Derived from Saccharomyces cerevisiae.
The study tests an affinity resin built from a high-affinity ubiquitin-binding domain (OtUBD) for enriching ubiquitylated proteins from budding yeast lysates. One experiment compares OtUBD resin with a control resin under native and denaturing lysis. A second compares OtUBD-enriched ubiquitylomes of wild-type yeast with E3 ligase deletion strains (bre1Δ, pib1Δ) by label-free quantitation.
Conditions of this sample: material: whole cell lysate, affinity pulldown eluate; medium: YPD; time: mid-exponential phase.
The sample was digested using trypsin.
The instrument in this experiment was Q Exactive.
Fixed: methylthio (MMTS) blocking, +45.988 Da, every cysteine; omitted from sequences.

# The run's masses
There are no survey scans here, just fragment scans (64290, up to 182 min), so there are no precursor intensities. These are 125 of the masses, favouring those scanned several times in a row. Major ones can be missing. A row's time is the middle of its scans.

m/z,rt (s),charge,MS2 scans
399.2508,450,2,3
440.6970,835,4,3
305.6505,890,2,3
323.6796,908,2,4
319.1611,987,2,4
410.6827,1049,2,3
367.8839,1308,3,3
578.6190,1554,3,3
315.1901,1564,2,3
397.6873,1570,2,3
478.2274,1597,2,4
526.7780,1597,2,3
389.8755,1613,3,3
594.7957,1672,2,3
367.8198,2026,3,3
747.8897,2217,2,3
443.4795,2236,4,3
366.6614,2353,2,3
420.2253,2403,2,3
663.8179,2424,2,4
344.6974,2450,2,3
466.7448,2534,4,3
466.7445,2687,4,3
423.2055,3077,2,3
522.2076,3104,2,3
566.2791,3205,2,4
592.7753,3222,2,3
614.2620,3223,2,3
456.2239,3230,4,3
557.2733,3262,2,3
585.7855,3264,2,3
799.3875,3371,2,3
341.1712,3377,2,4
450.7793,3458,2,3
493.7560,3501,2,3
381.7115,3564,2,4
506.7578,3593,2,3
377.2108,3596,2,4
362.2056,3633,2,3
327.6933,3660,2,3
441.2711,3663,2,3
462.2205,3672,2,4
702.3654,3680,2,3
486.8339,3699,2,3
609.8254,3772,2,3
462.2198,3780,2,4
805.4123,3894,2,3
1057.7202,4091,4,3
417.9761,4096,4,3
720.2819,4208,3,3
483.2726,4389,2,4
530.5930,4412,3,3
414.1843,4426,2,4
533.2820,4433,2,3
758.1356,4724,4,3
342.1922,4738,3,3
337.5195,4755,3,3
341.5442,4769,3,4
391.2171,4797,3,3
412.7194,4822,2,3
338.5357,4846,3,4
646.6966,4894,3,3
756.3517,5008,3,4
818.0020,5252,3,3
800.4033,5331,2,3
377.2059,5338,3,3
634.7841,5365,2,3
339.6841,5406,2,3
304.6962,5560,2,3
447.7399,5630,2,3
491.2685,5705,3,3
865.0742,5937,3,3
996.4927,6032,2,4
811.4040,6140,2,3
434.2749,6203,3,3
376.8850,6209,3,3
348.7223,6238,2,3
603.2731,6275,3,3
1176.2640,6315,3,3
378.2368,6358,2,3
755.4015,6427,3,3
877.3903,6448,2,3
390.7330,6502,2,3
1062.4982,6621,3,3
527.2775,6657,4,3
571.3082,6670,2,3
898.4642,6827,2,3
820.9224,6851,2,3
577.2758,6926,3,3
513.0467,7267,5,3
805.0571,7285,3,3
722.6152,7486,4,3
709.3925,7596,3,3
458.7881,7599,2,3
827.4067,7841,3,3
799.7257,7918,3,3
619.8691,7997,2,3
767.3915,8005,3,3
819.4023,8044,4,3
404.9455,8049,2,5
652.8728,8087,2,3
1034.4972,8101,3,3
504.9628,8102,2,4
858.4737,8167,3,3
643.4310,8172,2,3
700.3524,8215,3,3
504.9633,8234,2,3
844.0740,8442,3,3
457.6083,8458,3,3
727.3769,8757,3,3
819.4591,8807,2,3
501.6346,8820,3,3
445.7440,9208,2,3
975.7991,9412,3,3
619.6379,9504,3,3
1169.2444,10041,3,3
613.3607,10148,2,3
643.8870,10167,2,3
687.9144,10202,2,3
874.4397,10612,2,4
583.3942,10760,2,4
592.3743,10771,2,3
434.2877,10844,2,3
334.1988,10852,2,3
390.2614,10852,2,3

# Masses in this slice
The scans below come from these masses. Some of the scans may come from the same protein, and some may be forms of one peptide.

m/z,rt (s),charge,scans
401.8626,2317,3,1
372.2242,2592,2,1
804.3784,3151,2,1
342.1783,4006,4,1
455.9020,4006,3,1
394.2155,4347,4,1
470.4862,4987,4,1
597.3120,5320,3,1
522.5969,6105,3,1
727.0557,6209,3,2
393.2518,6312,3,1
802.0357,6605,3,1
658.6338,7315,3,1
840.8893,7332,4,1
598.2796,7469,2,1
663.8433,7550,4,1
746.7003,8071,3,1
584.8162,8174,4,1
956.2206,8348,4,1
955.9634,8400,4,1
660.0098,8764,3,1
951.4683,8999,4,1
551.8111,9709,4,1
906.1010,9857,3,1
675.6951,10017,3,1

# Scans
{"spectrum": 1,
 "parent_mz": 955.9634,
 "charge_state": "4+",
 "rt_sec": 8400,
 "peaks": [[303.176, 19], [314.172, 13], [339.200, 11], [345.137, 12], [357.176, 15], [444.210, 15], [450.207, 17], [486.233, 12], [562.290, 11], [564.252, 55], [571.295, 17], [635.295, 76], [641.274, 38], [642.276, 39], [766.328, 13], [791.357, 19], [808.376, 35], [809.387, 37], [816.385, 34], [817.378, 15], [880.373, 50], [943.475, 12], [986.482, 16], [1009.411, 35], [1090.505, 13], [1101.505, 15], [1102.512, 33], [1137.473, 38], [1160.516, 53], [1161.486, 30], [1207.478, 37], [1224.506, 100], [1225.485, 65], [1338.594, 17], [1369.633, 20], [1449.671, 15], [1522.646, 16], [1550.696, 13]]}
Labelled peaks: 303.18 (y2), 339.20 (PLQ internal), 345.14 (SQE internal), 357.18 (b3), 444.21 (b4), 450.21 (y3), 564.25 (y4), 571.30 (y5-CH4SO), 635.30 (y5), 766.33 (y6), 880.37 (y7), 1009.41 (y8), 1137.47 (y9), 1207.48 (y10-NH3), 1224.51 (y10), 1522.65 (y13)
Best match: LNESPLQGTN(deam)KPGISEAFISNVNAISQENMANM(ox)QR via the M+1 peak (very low, 30%) / LNESPLQGTNKPGISEAFISN(deam)VNAISQENMANM(ox)QR via the M+1 peak (very low, 25%) / LNESPLQGTNKPGISEAFISNVN(deam)AISQENMANM(ox)QR via the M+1 peak (very low, 15%) / LNESPLQGTNKPGISEAFISNVNAISQENMANM(ox)QR via the M+2 peak (very low, 10%)

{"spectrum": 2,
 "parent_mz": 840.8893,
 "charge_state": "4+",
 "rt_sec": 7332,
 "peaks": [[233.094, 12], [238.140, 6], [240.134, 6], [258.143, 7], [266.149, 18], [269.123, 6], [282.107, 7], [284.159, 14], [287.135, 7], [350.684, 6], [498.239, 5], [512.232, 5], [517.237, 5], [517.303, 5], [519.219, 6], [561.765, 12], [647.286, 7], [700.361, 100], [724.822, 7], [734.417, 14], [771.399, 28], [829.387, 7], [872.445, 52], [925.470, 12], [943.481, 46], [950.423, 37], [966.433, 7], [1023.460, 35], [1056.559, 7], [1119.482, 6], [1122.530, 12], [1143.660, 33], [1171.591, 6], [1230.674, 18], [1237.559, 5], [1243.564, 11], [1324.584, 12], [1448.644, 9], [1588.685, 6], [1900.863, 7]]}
Labelled peaks: 258.14 (y2-H2O), 266.15 (PSV-H2O internal), 284.16 (PSV internal), 512.23 (y9++), 517.30 (y4), 561.77 (y10++), 647.29 (PSVTMM internal), 829.39 (y22+++), 950.42 (y17++), 966.43 (y8), 1023.46 (y9), 1122.53 (y10), 1237.56 (y11), 1243.56 (y22++), 1324.58 (y12), 1588.69 (y14)
Best match: IDPSVTMMTVEEKPDVTYSDVGGCKDQIEK (fairly high, 90%)

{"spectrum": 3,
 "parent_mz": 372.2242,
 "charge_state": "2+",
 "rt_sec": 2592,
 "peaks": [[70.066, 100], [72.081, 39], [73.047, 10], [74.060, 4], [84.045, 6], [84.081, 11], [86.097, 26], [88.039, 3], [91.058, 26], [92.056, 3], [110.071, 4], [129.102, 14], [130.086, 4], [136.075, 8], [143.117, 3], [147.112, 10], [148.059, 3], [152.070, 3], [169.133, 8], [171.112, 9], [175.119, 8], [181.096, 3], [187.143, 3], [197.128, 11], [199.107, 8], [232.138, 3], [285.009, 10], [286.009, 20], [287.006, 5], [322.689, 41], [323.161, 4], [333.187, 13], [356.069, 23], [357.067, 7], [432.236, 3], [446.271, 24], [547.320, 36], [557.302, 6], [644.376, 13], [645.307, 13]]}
Labelled peaks: 70.07 (imm(P)), 72.08 (imm(V)), 74.06 (imm(T)), 86.10 (imm(L/I)), 169.13 (a2), 171.11 (PT-CO internal), 175.12 (y1), 181.10 (PT-H2O internal), 197.13 (b2), 199.11 (PT internal), 322.69 (y6++), 333.19 (y3), 446.27 (y4), 547.32 (y5), 644.38 (y6)
Best match: VPTLASR (high, 99%)

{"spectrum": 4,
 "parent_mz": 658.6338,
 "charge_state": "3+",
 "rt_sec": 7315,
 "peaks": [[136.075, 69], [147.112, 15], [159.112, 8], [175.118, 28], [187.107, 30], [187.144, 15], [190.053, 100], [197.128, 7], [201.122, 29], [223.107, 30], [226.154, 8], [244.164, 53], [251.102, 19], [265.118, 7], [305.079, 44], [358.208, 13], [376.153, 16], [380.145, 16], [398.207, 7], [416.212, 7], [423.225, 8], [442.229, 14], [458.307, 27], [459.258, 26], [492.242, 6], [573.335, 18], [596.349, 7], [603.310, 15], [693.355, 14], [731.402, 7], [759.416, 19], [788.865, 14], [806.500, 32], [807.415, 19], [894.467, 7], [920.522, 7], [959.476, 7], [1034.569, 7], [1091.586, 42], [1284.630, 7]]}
Labelled peaks: 147.11 (y1), 190.05 (b1), 305.08 (b2), 376.15 (a3), 596.35 (y5), 920.52 (y8), 1034.57 (y9), 1091.59 (y10)
Best match: (ac)-M(ox)DVGSCSVGNNPLAQLHK (fairly high, 90%)
Looks chimeric with: GTYKPPIDSVYEFDQYKEAIDR, charge 4, m/z 659.32; its peaks: 175.12 (y1), 603.31 (y5), 731.40 (y6), 894.47 (y7), 959.48 (b9)

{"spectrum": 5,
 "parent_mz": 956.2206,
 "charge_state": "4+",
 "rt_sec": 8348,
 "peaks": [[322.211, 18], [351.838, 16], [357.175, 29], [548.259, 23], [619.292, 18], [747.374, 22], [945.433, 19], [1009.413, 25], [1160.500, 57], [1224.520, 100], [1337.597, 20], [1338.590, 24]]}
Labelled peaks: 357.18 (b3), 548.26 (y4), 619.29 (y5), 1009.41 (y8), 1160.50 (y10-CH4SO), 1224.52 (y10), 1337.60 (y11), 1338.59 (y11 iso1)
Best match: LNESPLQGTNKPGISEAFISNVNAISQENM(ox)ANMQR via the M+3 peak (low, 55%)

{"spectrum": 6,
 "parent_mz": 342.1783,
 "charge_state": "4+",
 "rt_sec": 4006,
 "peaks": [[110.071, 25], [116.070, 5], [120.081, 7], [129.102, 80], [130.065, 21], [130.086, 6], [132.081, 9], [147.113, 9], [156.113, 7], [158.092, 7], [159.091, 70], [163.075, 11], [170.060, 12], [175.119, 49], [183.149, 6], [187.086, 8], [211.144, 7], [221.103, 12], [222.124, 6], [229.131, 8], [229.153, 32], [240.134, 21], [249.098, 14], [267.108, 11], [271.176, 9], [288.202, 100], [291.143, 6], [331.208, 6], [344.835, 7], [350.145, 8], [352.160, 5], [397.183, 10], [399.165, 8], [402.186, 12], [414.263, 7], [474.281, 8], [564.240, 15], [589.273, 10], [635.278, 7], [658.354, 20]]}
Labelled peaks: 110.07 (imm(H)), 158.09 (y1-NH3), 159.09 (imm(W)), 175.12 (y1), 229.13 (y3-NH3++), 240.13 (b2-H2O), 271.18 (y2-NH3), 288.20 (y2), 350.15 (PDH internal), 352.16 (DHV internal), 402.19 (b7-H2O++), 474.28 (y3), 564.24 (PDHVD internal), 589.27 (b5-H2O), 635.28 (PDHVDA internal)
Best match: EKPDHVDAWLR (fairly high, 90%)

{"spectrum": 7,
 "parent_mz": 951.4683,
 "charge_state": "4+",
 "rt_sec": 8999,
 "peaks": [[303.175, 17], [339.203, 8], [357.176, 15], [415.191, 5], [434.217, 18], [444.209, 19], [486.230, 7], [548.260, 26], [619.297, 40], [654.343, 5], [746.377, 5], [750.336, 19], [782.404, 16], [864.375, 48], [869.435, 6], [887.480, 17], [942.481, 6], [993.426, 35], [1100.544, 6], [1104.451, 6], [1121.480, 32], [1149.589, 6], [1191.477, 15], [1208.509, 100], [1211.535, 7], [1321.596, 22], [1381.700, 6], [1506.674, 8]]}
Labelled peaks: 303.18 (y2), 339.20 (PLQ internal), 357.18 (b3), 415.19 (SNVN internal), 434.22 (y3), 444.21 (b4), 548.26 (y4), 619.30 (y5), 654.34 (b6), 750.34 (y6), 782.40 (b7), 864.38 (y7), 942.48 (b18++), 993.43 (y8), 1104.45 (y9-NH3), 1121.48 (y9), 1191.48 (y10-NH3), 1208.51 (y10), 1321.60 (y11), 1506.67 (y13)
Best match: LNESPLQGTNKPGISEAFISNVNAISQENMANMQR (fairly high, 90%)

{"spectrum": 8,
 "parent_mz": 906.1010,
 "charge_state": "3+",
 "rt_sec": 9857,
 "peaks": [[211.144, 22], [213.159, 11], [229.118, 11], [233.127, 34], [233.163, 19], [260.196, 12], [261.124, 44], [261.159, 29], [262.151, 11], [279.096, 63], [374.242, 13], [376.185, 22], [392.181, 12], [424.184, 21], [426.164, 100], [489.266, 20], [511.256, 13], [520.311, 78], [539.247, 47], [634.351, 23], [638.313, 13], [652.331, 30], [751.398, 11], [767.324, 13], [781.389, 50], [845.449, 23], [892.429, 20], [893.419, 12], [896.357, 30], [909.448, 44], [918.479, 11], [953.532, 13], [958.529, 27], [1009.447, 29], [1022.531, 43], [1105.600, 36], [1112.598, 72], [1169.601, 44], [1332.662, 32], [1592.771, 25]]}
Labelled peaks: 213.16 (IV internal), 229.12 (VE internal), 233.13 (PY-CO internal), 233.16 (FL-CO internal), 260.20 (y2), 261.12 (PY internal), 261.16 (FL internal), 279.10 (b2), 374.24 (FLI internal), 376.19 (DFL internal), 424.18 (PYY internal), 426.16 (b3), 489.27 (DFLI internal), 511.26 (a4), 520.31 (y4), 539.25 (b4), 634.35 (y5), 652.33 (b5), 751.40 (b6), 781.39 (y6), 845.45 (y7-CH4SO), 909.45 (y7), 958.53 (y8-CH4SO), 1022.53 (y8), 1105.60 (y9-CH4SO), 1169.60 (y9), 1332.66 (y10), 1592.77 (y12)
Best match: YDFLIVEDEPYYFLQM(ox)NPYIK (high, 99%)

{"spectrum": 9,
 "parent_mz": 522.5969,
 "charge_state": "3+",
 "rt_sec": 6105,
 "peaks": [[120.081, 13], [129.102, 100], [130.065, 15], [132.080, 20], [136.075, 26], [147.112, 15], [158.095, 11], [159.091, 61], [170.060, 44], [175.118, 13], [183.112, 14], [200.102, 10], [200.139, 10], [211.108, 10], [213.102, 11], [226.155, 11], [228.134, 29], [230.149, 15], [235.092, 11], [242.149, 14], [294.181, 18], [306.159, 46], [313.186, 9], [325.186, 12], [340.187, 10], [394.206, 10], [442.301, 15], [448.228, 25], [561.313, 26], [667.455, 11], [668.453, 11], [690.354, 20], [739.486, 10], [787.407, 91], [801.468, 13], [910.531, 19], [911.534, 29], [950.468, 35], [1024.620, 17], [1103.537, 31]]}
Labelled peaks: 136.08 (imm(Y)), 159.09 (imm(W)), 175.12 (y1), 340.19 (PEI internal), 394.21 (y6++), 448.23 (y3), 561.31 (y4), 690.35 (y5), 787.41 (y6), 950.47 (y7)
Best match: WAETKYPEIWSR (high, 99%)

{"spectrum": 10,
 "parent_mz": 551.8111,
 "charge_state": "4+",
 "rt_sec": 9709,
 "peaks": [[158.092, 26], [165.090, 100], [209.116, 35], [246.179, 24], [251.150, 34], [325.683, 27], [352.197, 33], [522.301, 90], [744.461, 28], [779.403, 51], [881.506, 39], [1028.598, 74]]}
Labelled peaks: 246.18 (y2), 251.15 (b2), 325.68 (b6++), 352.20 (b3), 522.30 (b5), 744.46 (y7), 779.40 (b7)
Best match: IHTAVQEVNAIFHQLGSLVK (fairly high, 90%)

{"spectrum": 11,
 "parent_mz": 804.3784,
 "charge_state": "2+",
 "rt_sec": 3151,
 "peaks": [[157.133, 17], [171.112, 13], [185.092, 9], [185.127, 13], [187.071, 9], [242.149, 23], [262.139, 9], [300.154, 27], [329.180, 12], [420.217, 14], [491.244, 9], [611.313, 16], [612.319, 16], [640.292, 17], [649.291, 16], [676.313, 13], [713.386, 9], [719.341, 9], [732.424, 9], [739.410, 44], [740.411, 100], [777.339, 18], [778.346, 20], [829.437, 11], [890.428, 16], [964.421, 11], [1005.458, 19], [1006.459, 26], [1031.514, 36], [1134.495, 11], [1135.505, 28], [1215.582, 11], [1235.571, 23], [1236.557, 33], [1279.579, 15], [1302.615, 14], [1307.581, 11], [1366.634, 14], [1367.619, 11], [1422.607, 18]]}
Labelled peaks: 242.15 (b2), 329.18 (b3), 640.29 (y11++), 964.42 (y8), 1215.58 (y11-CH4SO), 1279.58 (y11), 1302.62 (y12-CH4SO)
Best match: LQSPAFM(ox)NQQQSGR (low, 60%)

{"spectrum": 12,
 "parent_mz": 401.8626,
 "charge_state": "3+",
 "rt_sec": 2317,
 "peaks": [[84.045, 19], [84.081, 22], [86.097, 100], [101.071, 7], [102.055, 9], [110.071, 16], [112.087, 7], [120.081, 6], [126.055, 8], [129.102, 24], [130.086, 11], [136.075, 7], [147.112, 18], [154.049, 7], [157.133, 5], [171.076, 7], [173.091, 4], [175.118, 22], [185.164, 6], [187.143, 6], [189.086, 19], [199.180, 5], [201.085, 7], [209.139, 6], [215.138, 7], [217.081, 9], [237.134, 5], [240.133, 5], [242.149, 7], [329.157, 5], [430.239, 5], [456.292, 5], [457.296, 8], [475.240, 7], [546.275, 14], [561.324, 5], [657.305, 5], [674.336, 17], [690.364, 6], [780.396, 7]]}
Labelled peaks: 84.05 (imm(E-H2O)), 86.10 (imm(L/I)), 101.07 (imm(Q)), 102.06 (imm(E)), 110.07 (imm(H)), 112.09 (imm(R-NH3)), 136.08 (imm(Y)), 173.09 (EA-CO internal), 175.12 (y1), 189.09 (a2), 201.09 (EA internal), 217.08 (b2), 242.15 (IQ internal), 329.16 (y5-NH3++), 475.24 (y3), 546.28 (y4), 657.31 (y5-NH3), 674.34 (y5)
Best match: SEEAIQAYHR (high, 99%)

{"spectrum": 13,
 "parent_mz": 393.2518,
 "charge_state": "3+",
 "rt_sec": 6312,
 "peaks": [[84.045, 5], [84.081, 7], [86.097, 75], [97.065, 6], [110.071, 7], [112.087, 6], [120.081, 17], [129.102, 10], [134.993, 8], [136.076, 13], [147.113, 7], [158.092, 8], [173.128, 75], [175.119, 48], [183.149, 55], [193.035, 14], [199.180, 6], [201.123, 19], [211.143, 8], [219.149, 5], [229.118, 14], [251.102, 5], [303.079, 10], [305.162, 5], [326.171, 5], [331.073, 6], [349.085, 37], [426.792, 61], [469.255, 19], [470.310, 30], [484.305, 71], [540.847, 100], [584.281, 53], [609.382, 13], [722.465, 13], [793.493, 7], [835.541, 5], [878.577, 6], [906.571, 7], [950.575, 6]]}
Labelled peaks: no assignments
Best match: unknown

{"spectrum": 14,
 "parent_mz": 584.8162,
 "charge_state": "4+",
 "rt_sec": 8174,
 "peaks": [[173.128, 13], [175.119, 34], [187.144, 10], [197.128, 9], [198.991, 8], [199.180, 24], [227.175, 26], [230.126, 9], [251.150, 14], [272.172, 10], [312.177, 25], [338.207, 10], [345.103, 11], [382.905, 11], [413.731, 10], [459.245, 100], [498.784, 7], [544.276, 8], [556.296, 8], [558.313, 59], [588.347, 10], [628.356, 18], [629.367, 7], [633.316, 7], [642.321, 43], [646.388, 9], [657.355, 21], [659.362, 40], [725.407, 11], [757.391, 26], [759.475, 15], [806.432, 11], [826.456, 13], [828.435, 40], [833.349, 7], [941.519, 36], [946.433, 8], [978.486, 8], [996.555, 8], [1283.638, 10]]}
Labelled peaks: 175.12 (y1), 544.28 (b6), 629.37 (y5-NH3), 646.39 (y5), 657.36 (b7), 759.48 (y6)
Best match: KGDVGSLLNTYNDTVIETLKR (fairly high, 90%)

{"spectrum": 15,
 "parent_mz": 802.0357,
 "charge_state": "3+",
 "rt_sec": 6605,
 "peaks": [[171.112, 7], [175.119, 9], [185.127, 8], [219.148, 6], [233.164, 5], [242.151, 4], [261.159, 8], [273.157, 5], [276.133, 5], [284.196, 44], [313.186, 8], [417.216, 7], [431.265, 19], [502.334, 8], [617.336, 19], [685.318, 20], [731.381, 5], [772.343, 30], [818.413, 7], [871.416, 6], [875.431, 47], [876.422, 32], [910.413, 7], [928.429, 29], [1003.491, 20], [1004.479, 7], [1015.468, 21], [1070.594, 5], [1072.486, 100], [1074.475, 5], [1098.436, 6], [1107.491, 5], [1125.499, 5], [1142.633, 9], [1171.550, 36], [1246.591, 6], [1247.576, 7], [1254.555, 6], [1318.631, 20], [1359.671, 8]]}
Labelled peaks: 175.12 (y1), 417.22 (y3), 617.34 (y5), 731.38 (y6), 818.41 (y7), 875.43 (y8), 910.41 (b8), 1003.49 (y9), 1107.49 (b10-H2O), 1125.50 (b10), 1254.56 (b11)
Best match: GVN(deam)DISHWSQEFQGSNSIQNR (fairly high, 85%)

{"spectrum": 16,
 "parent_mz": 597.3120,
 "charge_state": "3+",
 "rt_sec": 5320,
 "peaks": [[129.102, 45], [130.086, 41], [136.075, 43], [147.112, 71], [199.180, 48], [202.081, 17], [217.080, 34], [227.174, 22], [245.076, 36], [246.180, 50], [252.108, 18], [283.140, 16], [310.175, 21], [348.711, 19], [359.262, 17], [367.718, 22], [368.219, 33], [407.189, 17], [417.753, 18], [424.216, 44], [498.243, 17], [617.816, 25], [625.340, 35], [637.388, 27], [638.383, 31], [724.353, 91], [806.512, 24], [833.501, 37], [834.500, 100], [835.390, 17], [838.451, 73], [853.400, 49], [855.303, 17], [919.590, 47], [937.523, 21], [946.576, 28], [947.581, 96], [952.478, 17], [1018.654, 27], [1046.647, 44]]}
Labelled peaks: 129.10 (y1-H2O), 130.09 (y1-NH3), 136.08 (imm(Y)), 147.11 (y1), 199.18 (a2), 202.08 (SN internal), 217.08 (ES internal), 227.17 (b2), 252.11 (NH internal), 310.18 (y2), 407.19 (y3-NH3), 424.22 (y3), 498.24 (NHFV internal), 625.34 (b5), 724.35 (y6), 835.39 (y7-H2O), 838.45 (b7), 853.40 (y7), 937.52 (b8), 952.48 (y8)
Best match: LINHFVNVESNVNYK (high, 99%)

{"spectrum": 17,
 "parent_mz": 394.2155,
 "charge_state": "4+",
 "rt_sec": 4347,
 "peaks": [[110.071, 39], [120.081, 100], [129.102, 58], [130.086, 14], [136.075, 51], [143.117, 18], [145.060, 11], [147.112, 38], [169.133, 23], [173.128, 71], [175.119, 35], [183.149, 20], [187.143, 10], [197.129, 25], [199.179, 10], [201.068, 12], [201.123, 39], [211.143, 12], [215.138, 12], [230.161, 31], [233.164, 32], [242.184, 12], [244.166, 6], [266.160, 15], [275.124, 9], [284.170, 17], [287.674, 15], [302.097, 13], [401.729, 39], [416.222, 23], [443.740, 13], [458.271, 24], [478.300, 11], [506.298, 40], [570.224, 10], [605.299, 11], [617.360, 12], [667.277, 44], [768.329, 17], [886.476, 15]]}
Labelled peaks: 120.08 (imm(F)), 175.12 (y1), 230.16 (y3++), 233.16 (a2), 287.67 (y4++), 302.10 (N(deam)GE internal), 401.73 (y6++), 458.27 (y7++)
Best match: FIN(deam)GEPLIDDKRR (low, 55%) / FINGEPLIDDKRR via the M+1 peak (very low, 5%)

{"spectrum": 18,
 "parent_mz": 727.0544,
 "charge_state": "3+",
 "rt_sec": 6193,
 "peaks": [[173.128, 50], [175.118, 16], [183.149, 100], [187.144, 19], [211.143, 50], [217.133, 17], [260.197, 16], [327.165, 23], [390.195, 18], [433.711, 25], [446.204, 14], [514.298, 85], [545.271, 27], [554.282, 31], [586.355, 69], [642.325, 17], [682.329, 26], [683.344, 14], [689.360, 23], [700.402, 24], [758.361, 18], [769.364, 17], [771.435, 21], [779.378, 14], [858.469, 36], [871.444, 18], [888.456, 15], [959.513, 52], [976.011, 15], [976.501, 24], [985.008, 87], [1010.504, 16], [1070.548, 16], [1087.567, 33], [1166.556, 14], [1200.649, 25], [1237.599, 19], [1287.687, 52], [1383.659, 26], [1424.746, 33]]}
Labelled peaks: 183.15 (a2), 211.14 (b2), 260.20 (y2), 327.17 (PTQ internal), 446.20 (PFSN internal), 545.27 (PFSNV internal), 586.36 (y5), 642.33 (PPFSNV internal), 682.33 (PFSNVH internal), 689.36 (y19+++), 700.40 (y6), 771.44 (y7), 858.47 (y8), 959.51 (y9), 976.01 (y18-H2O++), 976.50 (y18-NH3++), 985.01 (y18++), 1070.55 (y10-NH3), 1087.57 (y10), 1200.65 (y11), 1287.69 (y12), 1424.75 (y13)
Best match: LPPFSNVHSLQTSANPTQIK (high, 99%)

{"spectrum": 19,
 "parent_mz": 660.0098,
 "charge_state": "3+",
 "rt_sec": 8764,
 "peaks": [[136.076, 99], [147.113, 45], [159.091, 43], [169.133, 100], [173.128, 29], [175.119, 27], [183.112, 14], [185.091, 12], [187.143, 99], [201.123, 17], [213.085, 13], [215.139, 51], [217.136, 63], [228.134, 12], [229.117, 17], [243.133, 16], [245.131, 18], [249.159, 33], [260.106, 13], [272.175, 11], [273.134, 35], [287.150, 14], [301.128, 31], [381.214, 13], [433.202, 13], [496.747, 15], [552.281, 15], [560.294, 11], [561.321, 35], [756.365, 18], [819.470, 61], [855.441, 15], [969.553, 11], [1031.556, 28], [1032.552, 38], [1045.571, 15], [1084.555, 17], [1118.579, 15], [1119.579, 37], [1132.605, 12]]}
Labelled peaks: 147.11 (y1), 159.09 (imm(W)), 217.14 (a2), 245.13 (b2), 381.21 (y3), 552.28 (PDPNK internal), 819.47 (y7), 1031.56 (y9), 1032.55 (y9 iso1), 1118.58 (y10), 1119.58 (y10 iso1)
Best match: LMQWWLSPDPNKVSFK via the M+2 peak (fairly high, 90%)

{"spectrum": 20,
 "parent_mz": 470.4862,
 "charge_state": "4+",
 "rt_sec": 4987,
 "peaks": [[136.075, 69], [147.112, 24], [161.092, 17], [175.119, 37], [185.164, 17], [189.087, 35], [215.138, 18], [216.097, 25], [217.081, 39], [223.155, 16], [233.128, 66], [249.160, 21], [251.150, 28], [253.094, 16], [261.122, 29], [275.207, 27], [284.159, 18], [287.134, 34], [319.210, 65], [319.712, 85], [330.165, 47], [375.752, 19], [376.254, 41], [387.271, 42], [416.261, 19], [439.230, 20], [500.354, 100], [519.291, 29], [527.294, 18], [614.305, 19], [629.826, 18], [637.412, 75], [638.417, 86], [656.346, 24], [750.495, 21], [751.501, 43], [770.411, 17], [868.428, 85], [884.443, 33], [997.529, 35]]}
Labelled peaks: 136.08 (imm(Y)), 147.11 (y1), 216.10 (b2), 275.21 (y2), 287.13 (b3), 527.29 (y4), 884.44 (y7), 997.53 (y8)
Best match: TNAYATPYLDLEHDKK (high, 99%)

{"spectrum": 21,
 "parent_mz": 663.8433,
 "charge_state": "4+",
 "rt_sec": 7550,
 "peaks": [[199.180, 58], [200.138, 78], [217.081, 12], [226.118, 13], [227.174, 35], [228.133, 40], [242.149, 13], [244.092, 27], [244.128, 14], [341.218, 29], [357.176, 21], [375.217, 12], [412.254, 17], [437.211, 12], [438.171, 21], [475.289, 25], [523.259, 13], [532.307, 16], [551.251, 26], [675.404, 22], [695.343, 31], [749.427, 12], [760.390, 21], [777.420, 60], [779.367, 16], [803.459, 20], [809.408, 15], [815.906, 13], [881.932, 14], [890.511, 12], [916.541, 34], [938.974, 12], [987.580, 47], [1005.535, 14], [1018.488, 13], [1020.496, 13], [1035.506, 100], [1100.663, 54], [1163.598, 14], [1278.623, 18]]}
Labelled peaks: 199.18 (a2), 227.17 (b2), 242.15 (QL internal), 244.09 (DQ internal), 244.13 (DK internal), 357.18 (IDQ internal), 437.21 (LDAH internal), 438.17 (DAHN internal), 475.29 (y4), 532.31 (y5), 695.34 (y12-NH3++), 749.43 (a7), 760.39 (y13++), 777.42 (b7), 809.41 (y7), 815.91 (y14-NH3++), 881.93 (y15++), 890.51 (b8), 1005.54 (b9), 1018.49 (y9-NH3), 1035.51 (y9), 1163.60 (y10), 1278.62 (y11)
Best match: ILDAHNIIDQLQDKPENYGNTLK (high, 99%)
Looks chimeric with: NILALQSISLQK, charge 2, m/z 664.40; its peaks: 228.13 (b2), 341.22 (b3), 412.25 (b4), 675.40 (y6), 803.46 (y7), 916.54 (y8), 987.58 (y9), 1100.66 (y10)

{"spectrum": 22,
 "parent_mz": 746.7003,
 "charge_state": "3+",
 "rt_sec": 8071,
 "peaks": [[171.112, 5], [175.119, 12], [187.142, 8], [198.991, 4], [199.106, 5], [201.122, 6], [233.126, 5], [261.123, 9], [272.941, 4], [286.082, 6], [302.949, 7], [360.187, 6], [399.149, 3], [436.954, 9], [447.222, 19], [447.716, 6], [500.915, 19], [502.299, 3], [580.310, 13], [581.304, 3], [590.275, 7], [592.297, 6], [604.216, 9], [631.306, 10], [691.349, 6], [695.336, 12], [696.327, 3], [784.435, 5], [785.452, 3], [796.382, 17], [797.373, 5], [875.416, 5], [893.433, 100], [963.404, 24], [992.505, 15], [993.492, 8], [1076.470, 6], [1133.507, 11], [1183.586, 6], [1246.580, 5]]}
Labelled peaks: 171.11 (b2), 175.12 (y1), 199.11 (PT internal), 201.12 (VT internal), 233.13 (PY-CO internal), 261.12 (PY internal), 447.22 (y7++), 580.31 (y4), 695.34 (y5), 796.38 (y6), 875.42 (y7-H2O), 893.43 (y7), 992.51 (y8), 1133.51 (b11)
Best match: GIPYVTESGNDIVPTDELYR (fairly high, 90%)

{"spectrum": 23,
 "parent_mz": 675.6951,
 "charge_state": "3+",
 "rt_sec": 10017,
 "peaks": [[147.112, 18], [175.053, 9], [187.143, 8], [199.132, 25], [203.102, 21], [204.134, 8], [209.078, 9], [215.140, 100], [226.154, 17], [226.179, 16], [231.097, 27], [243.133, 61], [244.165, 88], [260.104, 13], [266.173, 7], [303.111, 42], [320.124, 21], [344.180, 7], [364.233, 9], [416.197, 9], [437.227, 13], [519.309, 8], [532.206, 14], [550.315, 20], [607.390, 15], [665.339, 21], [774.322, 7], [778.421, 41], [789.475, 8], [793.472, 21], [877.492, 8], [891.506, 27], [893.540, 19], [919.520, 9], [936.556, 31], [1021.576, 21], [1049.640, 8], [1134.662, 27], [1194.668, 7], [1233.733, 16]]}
Labelled peaks: 147.11 (y1), 203.10 (ET-CO internal), 215.14 (a2), 226.15 (y2-H2O), 231.10 (ET internal), 243.13 (b2), 244.17 (y2), 320.12 (DGF internal), 344.18 (b3), 364.23 (HLI internal), 437.23 (LWH internal), 550.32 (LWHL internal), 607.39 (y5), 774.32 (b7-H2O), 793.47 (y6), 1021.58 (y8), 1134.66 (y9), 1233.73 (y10)
Best match: LETEDGFVIDLWHLIPK (high, 99%)

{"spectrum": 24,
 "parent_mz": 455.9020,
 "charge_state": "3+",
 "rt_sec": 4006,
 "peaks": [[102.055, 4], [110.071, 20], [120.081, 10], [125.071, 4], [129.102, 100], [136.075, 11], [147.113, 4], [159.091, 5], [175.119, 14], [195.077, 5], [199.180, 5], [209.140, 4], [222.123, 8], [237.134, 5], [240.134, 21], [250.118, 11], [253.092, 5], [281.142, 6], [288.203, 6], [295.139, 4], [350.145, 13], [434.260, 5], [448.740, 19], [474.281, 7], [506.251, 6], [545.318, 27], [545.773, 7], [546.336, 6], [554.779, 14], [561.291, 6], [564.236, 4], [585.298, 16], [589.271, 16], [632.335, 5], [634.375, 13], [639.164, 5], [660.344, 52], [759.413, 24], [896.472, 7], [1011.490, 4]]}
Same neutral mass as scan 6, at another charge and at about the same time. The peaks in common include that scan's y1, y2 and y3.
Labelled peaks: 102.06 (a1), 110.07 (imm(H)), 159.09 (imm(W)), 175.12 (y1), 209.14 (HV-CO internal), 237.13 (HV internal), 240.13 (b2-H2O), 253.09 (DH internal), 288.20 (y2), 295.14 (b5-H2O++), 350.15 (PDH internal), 448.74 (y7++), 474.28 (y3), 506.25 (y8++), 545.32 (y4), 545.77 (y9-H2O++), 554.78 (y9++), 564.24 (PDHVD internal), 589.27 (b5-H2O), 660.34 (y5), 759.41 (y6), 896.47 (y7), 1011.49 (y8)
Best match: EKPDHVDAWLR (high, 99%)

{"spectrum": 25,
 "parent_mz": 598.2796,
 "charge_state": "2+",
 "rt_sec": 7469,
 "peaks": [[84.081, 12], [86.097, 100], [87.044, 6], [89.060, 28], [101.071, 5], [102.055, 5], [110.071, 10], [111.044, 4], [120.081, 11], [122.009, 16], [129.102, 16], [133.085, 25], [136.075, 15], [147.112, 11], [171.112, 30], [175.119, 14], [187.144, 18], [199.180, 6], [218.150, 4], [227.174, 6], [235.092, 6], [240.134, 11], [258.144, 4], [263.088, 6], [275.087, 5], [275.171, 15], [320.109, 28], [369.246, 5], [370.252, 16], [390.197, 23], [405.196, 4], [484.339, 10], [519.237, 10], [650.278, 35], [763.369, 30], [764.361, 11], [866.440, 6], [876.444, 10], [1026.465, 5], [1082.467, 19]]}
Labelled peaks: 84.08 (imm(K-NH3)), 86.10 (imm(L/I)), 102.06 (imm(E)), 129.10 (y1-H2O), 147.11 (y1), 171.11 (b2), 199.18 (LL-CO internal), 218.15 (y2), 227.17 (LL internal), 235.09 (CL-CO internal), 258.14 (y3-NH3), 263.09 (CL internal), 275.17 (y3), 320.11 (b3), 390.20 (y4), 519.24 (y5), 650.28 (y6), 763.37 (y7), 876.44 (y8), 1082.47 (y10)
Best match: IGCLLMEN(deam)GAK (high, 99%)

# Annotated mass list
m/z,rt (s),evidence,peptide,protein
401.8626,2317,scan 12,SEEAIQAYHR,PEX5
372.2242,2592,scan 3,VPTLASR,YEH1
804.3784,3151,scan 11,LQSPAFM(ox)NQQQSGR (uncertain),"PEX5, if the peptide is right"
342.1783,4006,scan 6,EKPDHVDAWLR,PEX5
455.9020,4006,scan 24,EKPDHVDAWLR,PEX5
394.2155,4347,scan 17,FIN(deam)GEPLIDDKRR (uncertain),"PEX5, if the peptide is right"
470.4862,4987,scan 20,TNAYATPYLDLEHDKK,YEH1
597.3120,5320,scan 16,LINHFVNVESNVNYK,YEH1
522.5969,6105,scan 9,WAETKYPEIWSR,PEX5
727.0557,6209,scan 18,LPPFSNVHSLQTSANPTQIK,PEX5
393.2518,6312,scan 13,unlabelled,-
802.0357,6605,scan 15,GVN(deam)DISHWSQEFQGSNSIQNR,PEX5
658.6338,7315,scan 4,(ac)-M(ox)DVGSCSVGNNPLAQLHK,PEX5
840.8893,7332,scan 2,IDPSVTMMTVEEKPDVTYSDVGGCKDQIEK,RPT1
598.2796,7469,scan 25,IGCLLMEN(deam)GAK,PEX5
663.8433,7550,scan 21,ILDAHNIIDQLQDKPENYGNTLK,ARP8
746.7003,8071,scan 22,GIPYVTESGNDIVPTDELYR,USA1
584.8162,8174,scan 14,KGDVGSLLNTYNDTVIETLKR,PEX5
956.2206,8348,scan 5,LNESPLQGTNKPGISEAFISNVNAISQENM(ox)ANMQR via the M+3 peak (uncertain),"PEX5, if the peptide is right"
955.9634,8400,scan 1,LNESPLQGTN(deam)KPGISEAFISNVNAISQENMANM(ox)QR via the M+1 peak (only a guess),"PEX5, if the peptide is right"
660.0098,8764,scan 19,LMQWWLSPDPNKVSFK via the M+2 peak,YEH1
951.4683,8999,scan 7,LNESPLQGTNKPGISEAFISNVNAISQENMANMQR,PEX5
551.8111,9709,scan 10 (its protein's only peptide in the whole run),IHTAVQEVNAIFHQLGSLVK,VAM3 (rests on one peptide)
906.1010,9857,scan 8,YDFLIVEDEPYYFLQM(ox)NPYIK,ARO8
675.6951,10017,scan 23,LETEDGFVIDLWHLIPK,YEH1

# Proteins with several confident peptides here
- Scans 3, 16, 19, 20 and 23: 5 peptides of Sterol esterase 1 (YEH1, Q07804). These scans cover residues 68-83, 194-210, 274-280, 443-458 and 497-511 of its 573 residues.
- Scans 4, 6, 7, 9, 12, 14, 15, 18, 24 and 25: 9 peptides of Peroxisomal targeting signal receptor (PEX5, P35056). These scans cover residues 1-18, 36-70, 93-133, 318-328, 342-352, 407-418, 507-516 and 563-583 of its 612 residues. Scans 1, 5, 11 and 17 may belong here too.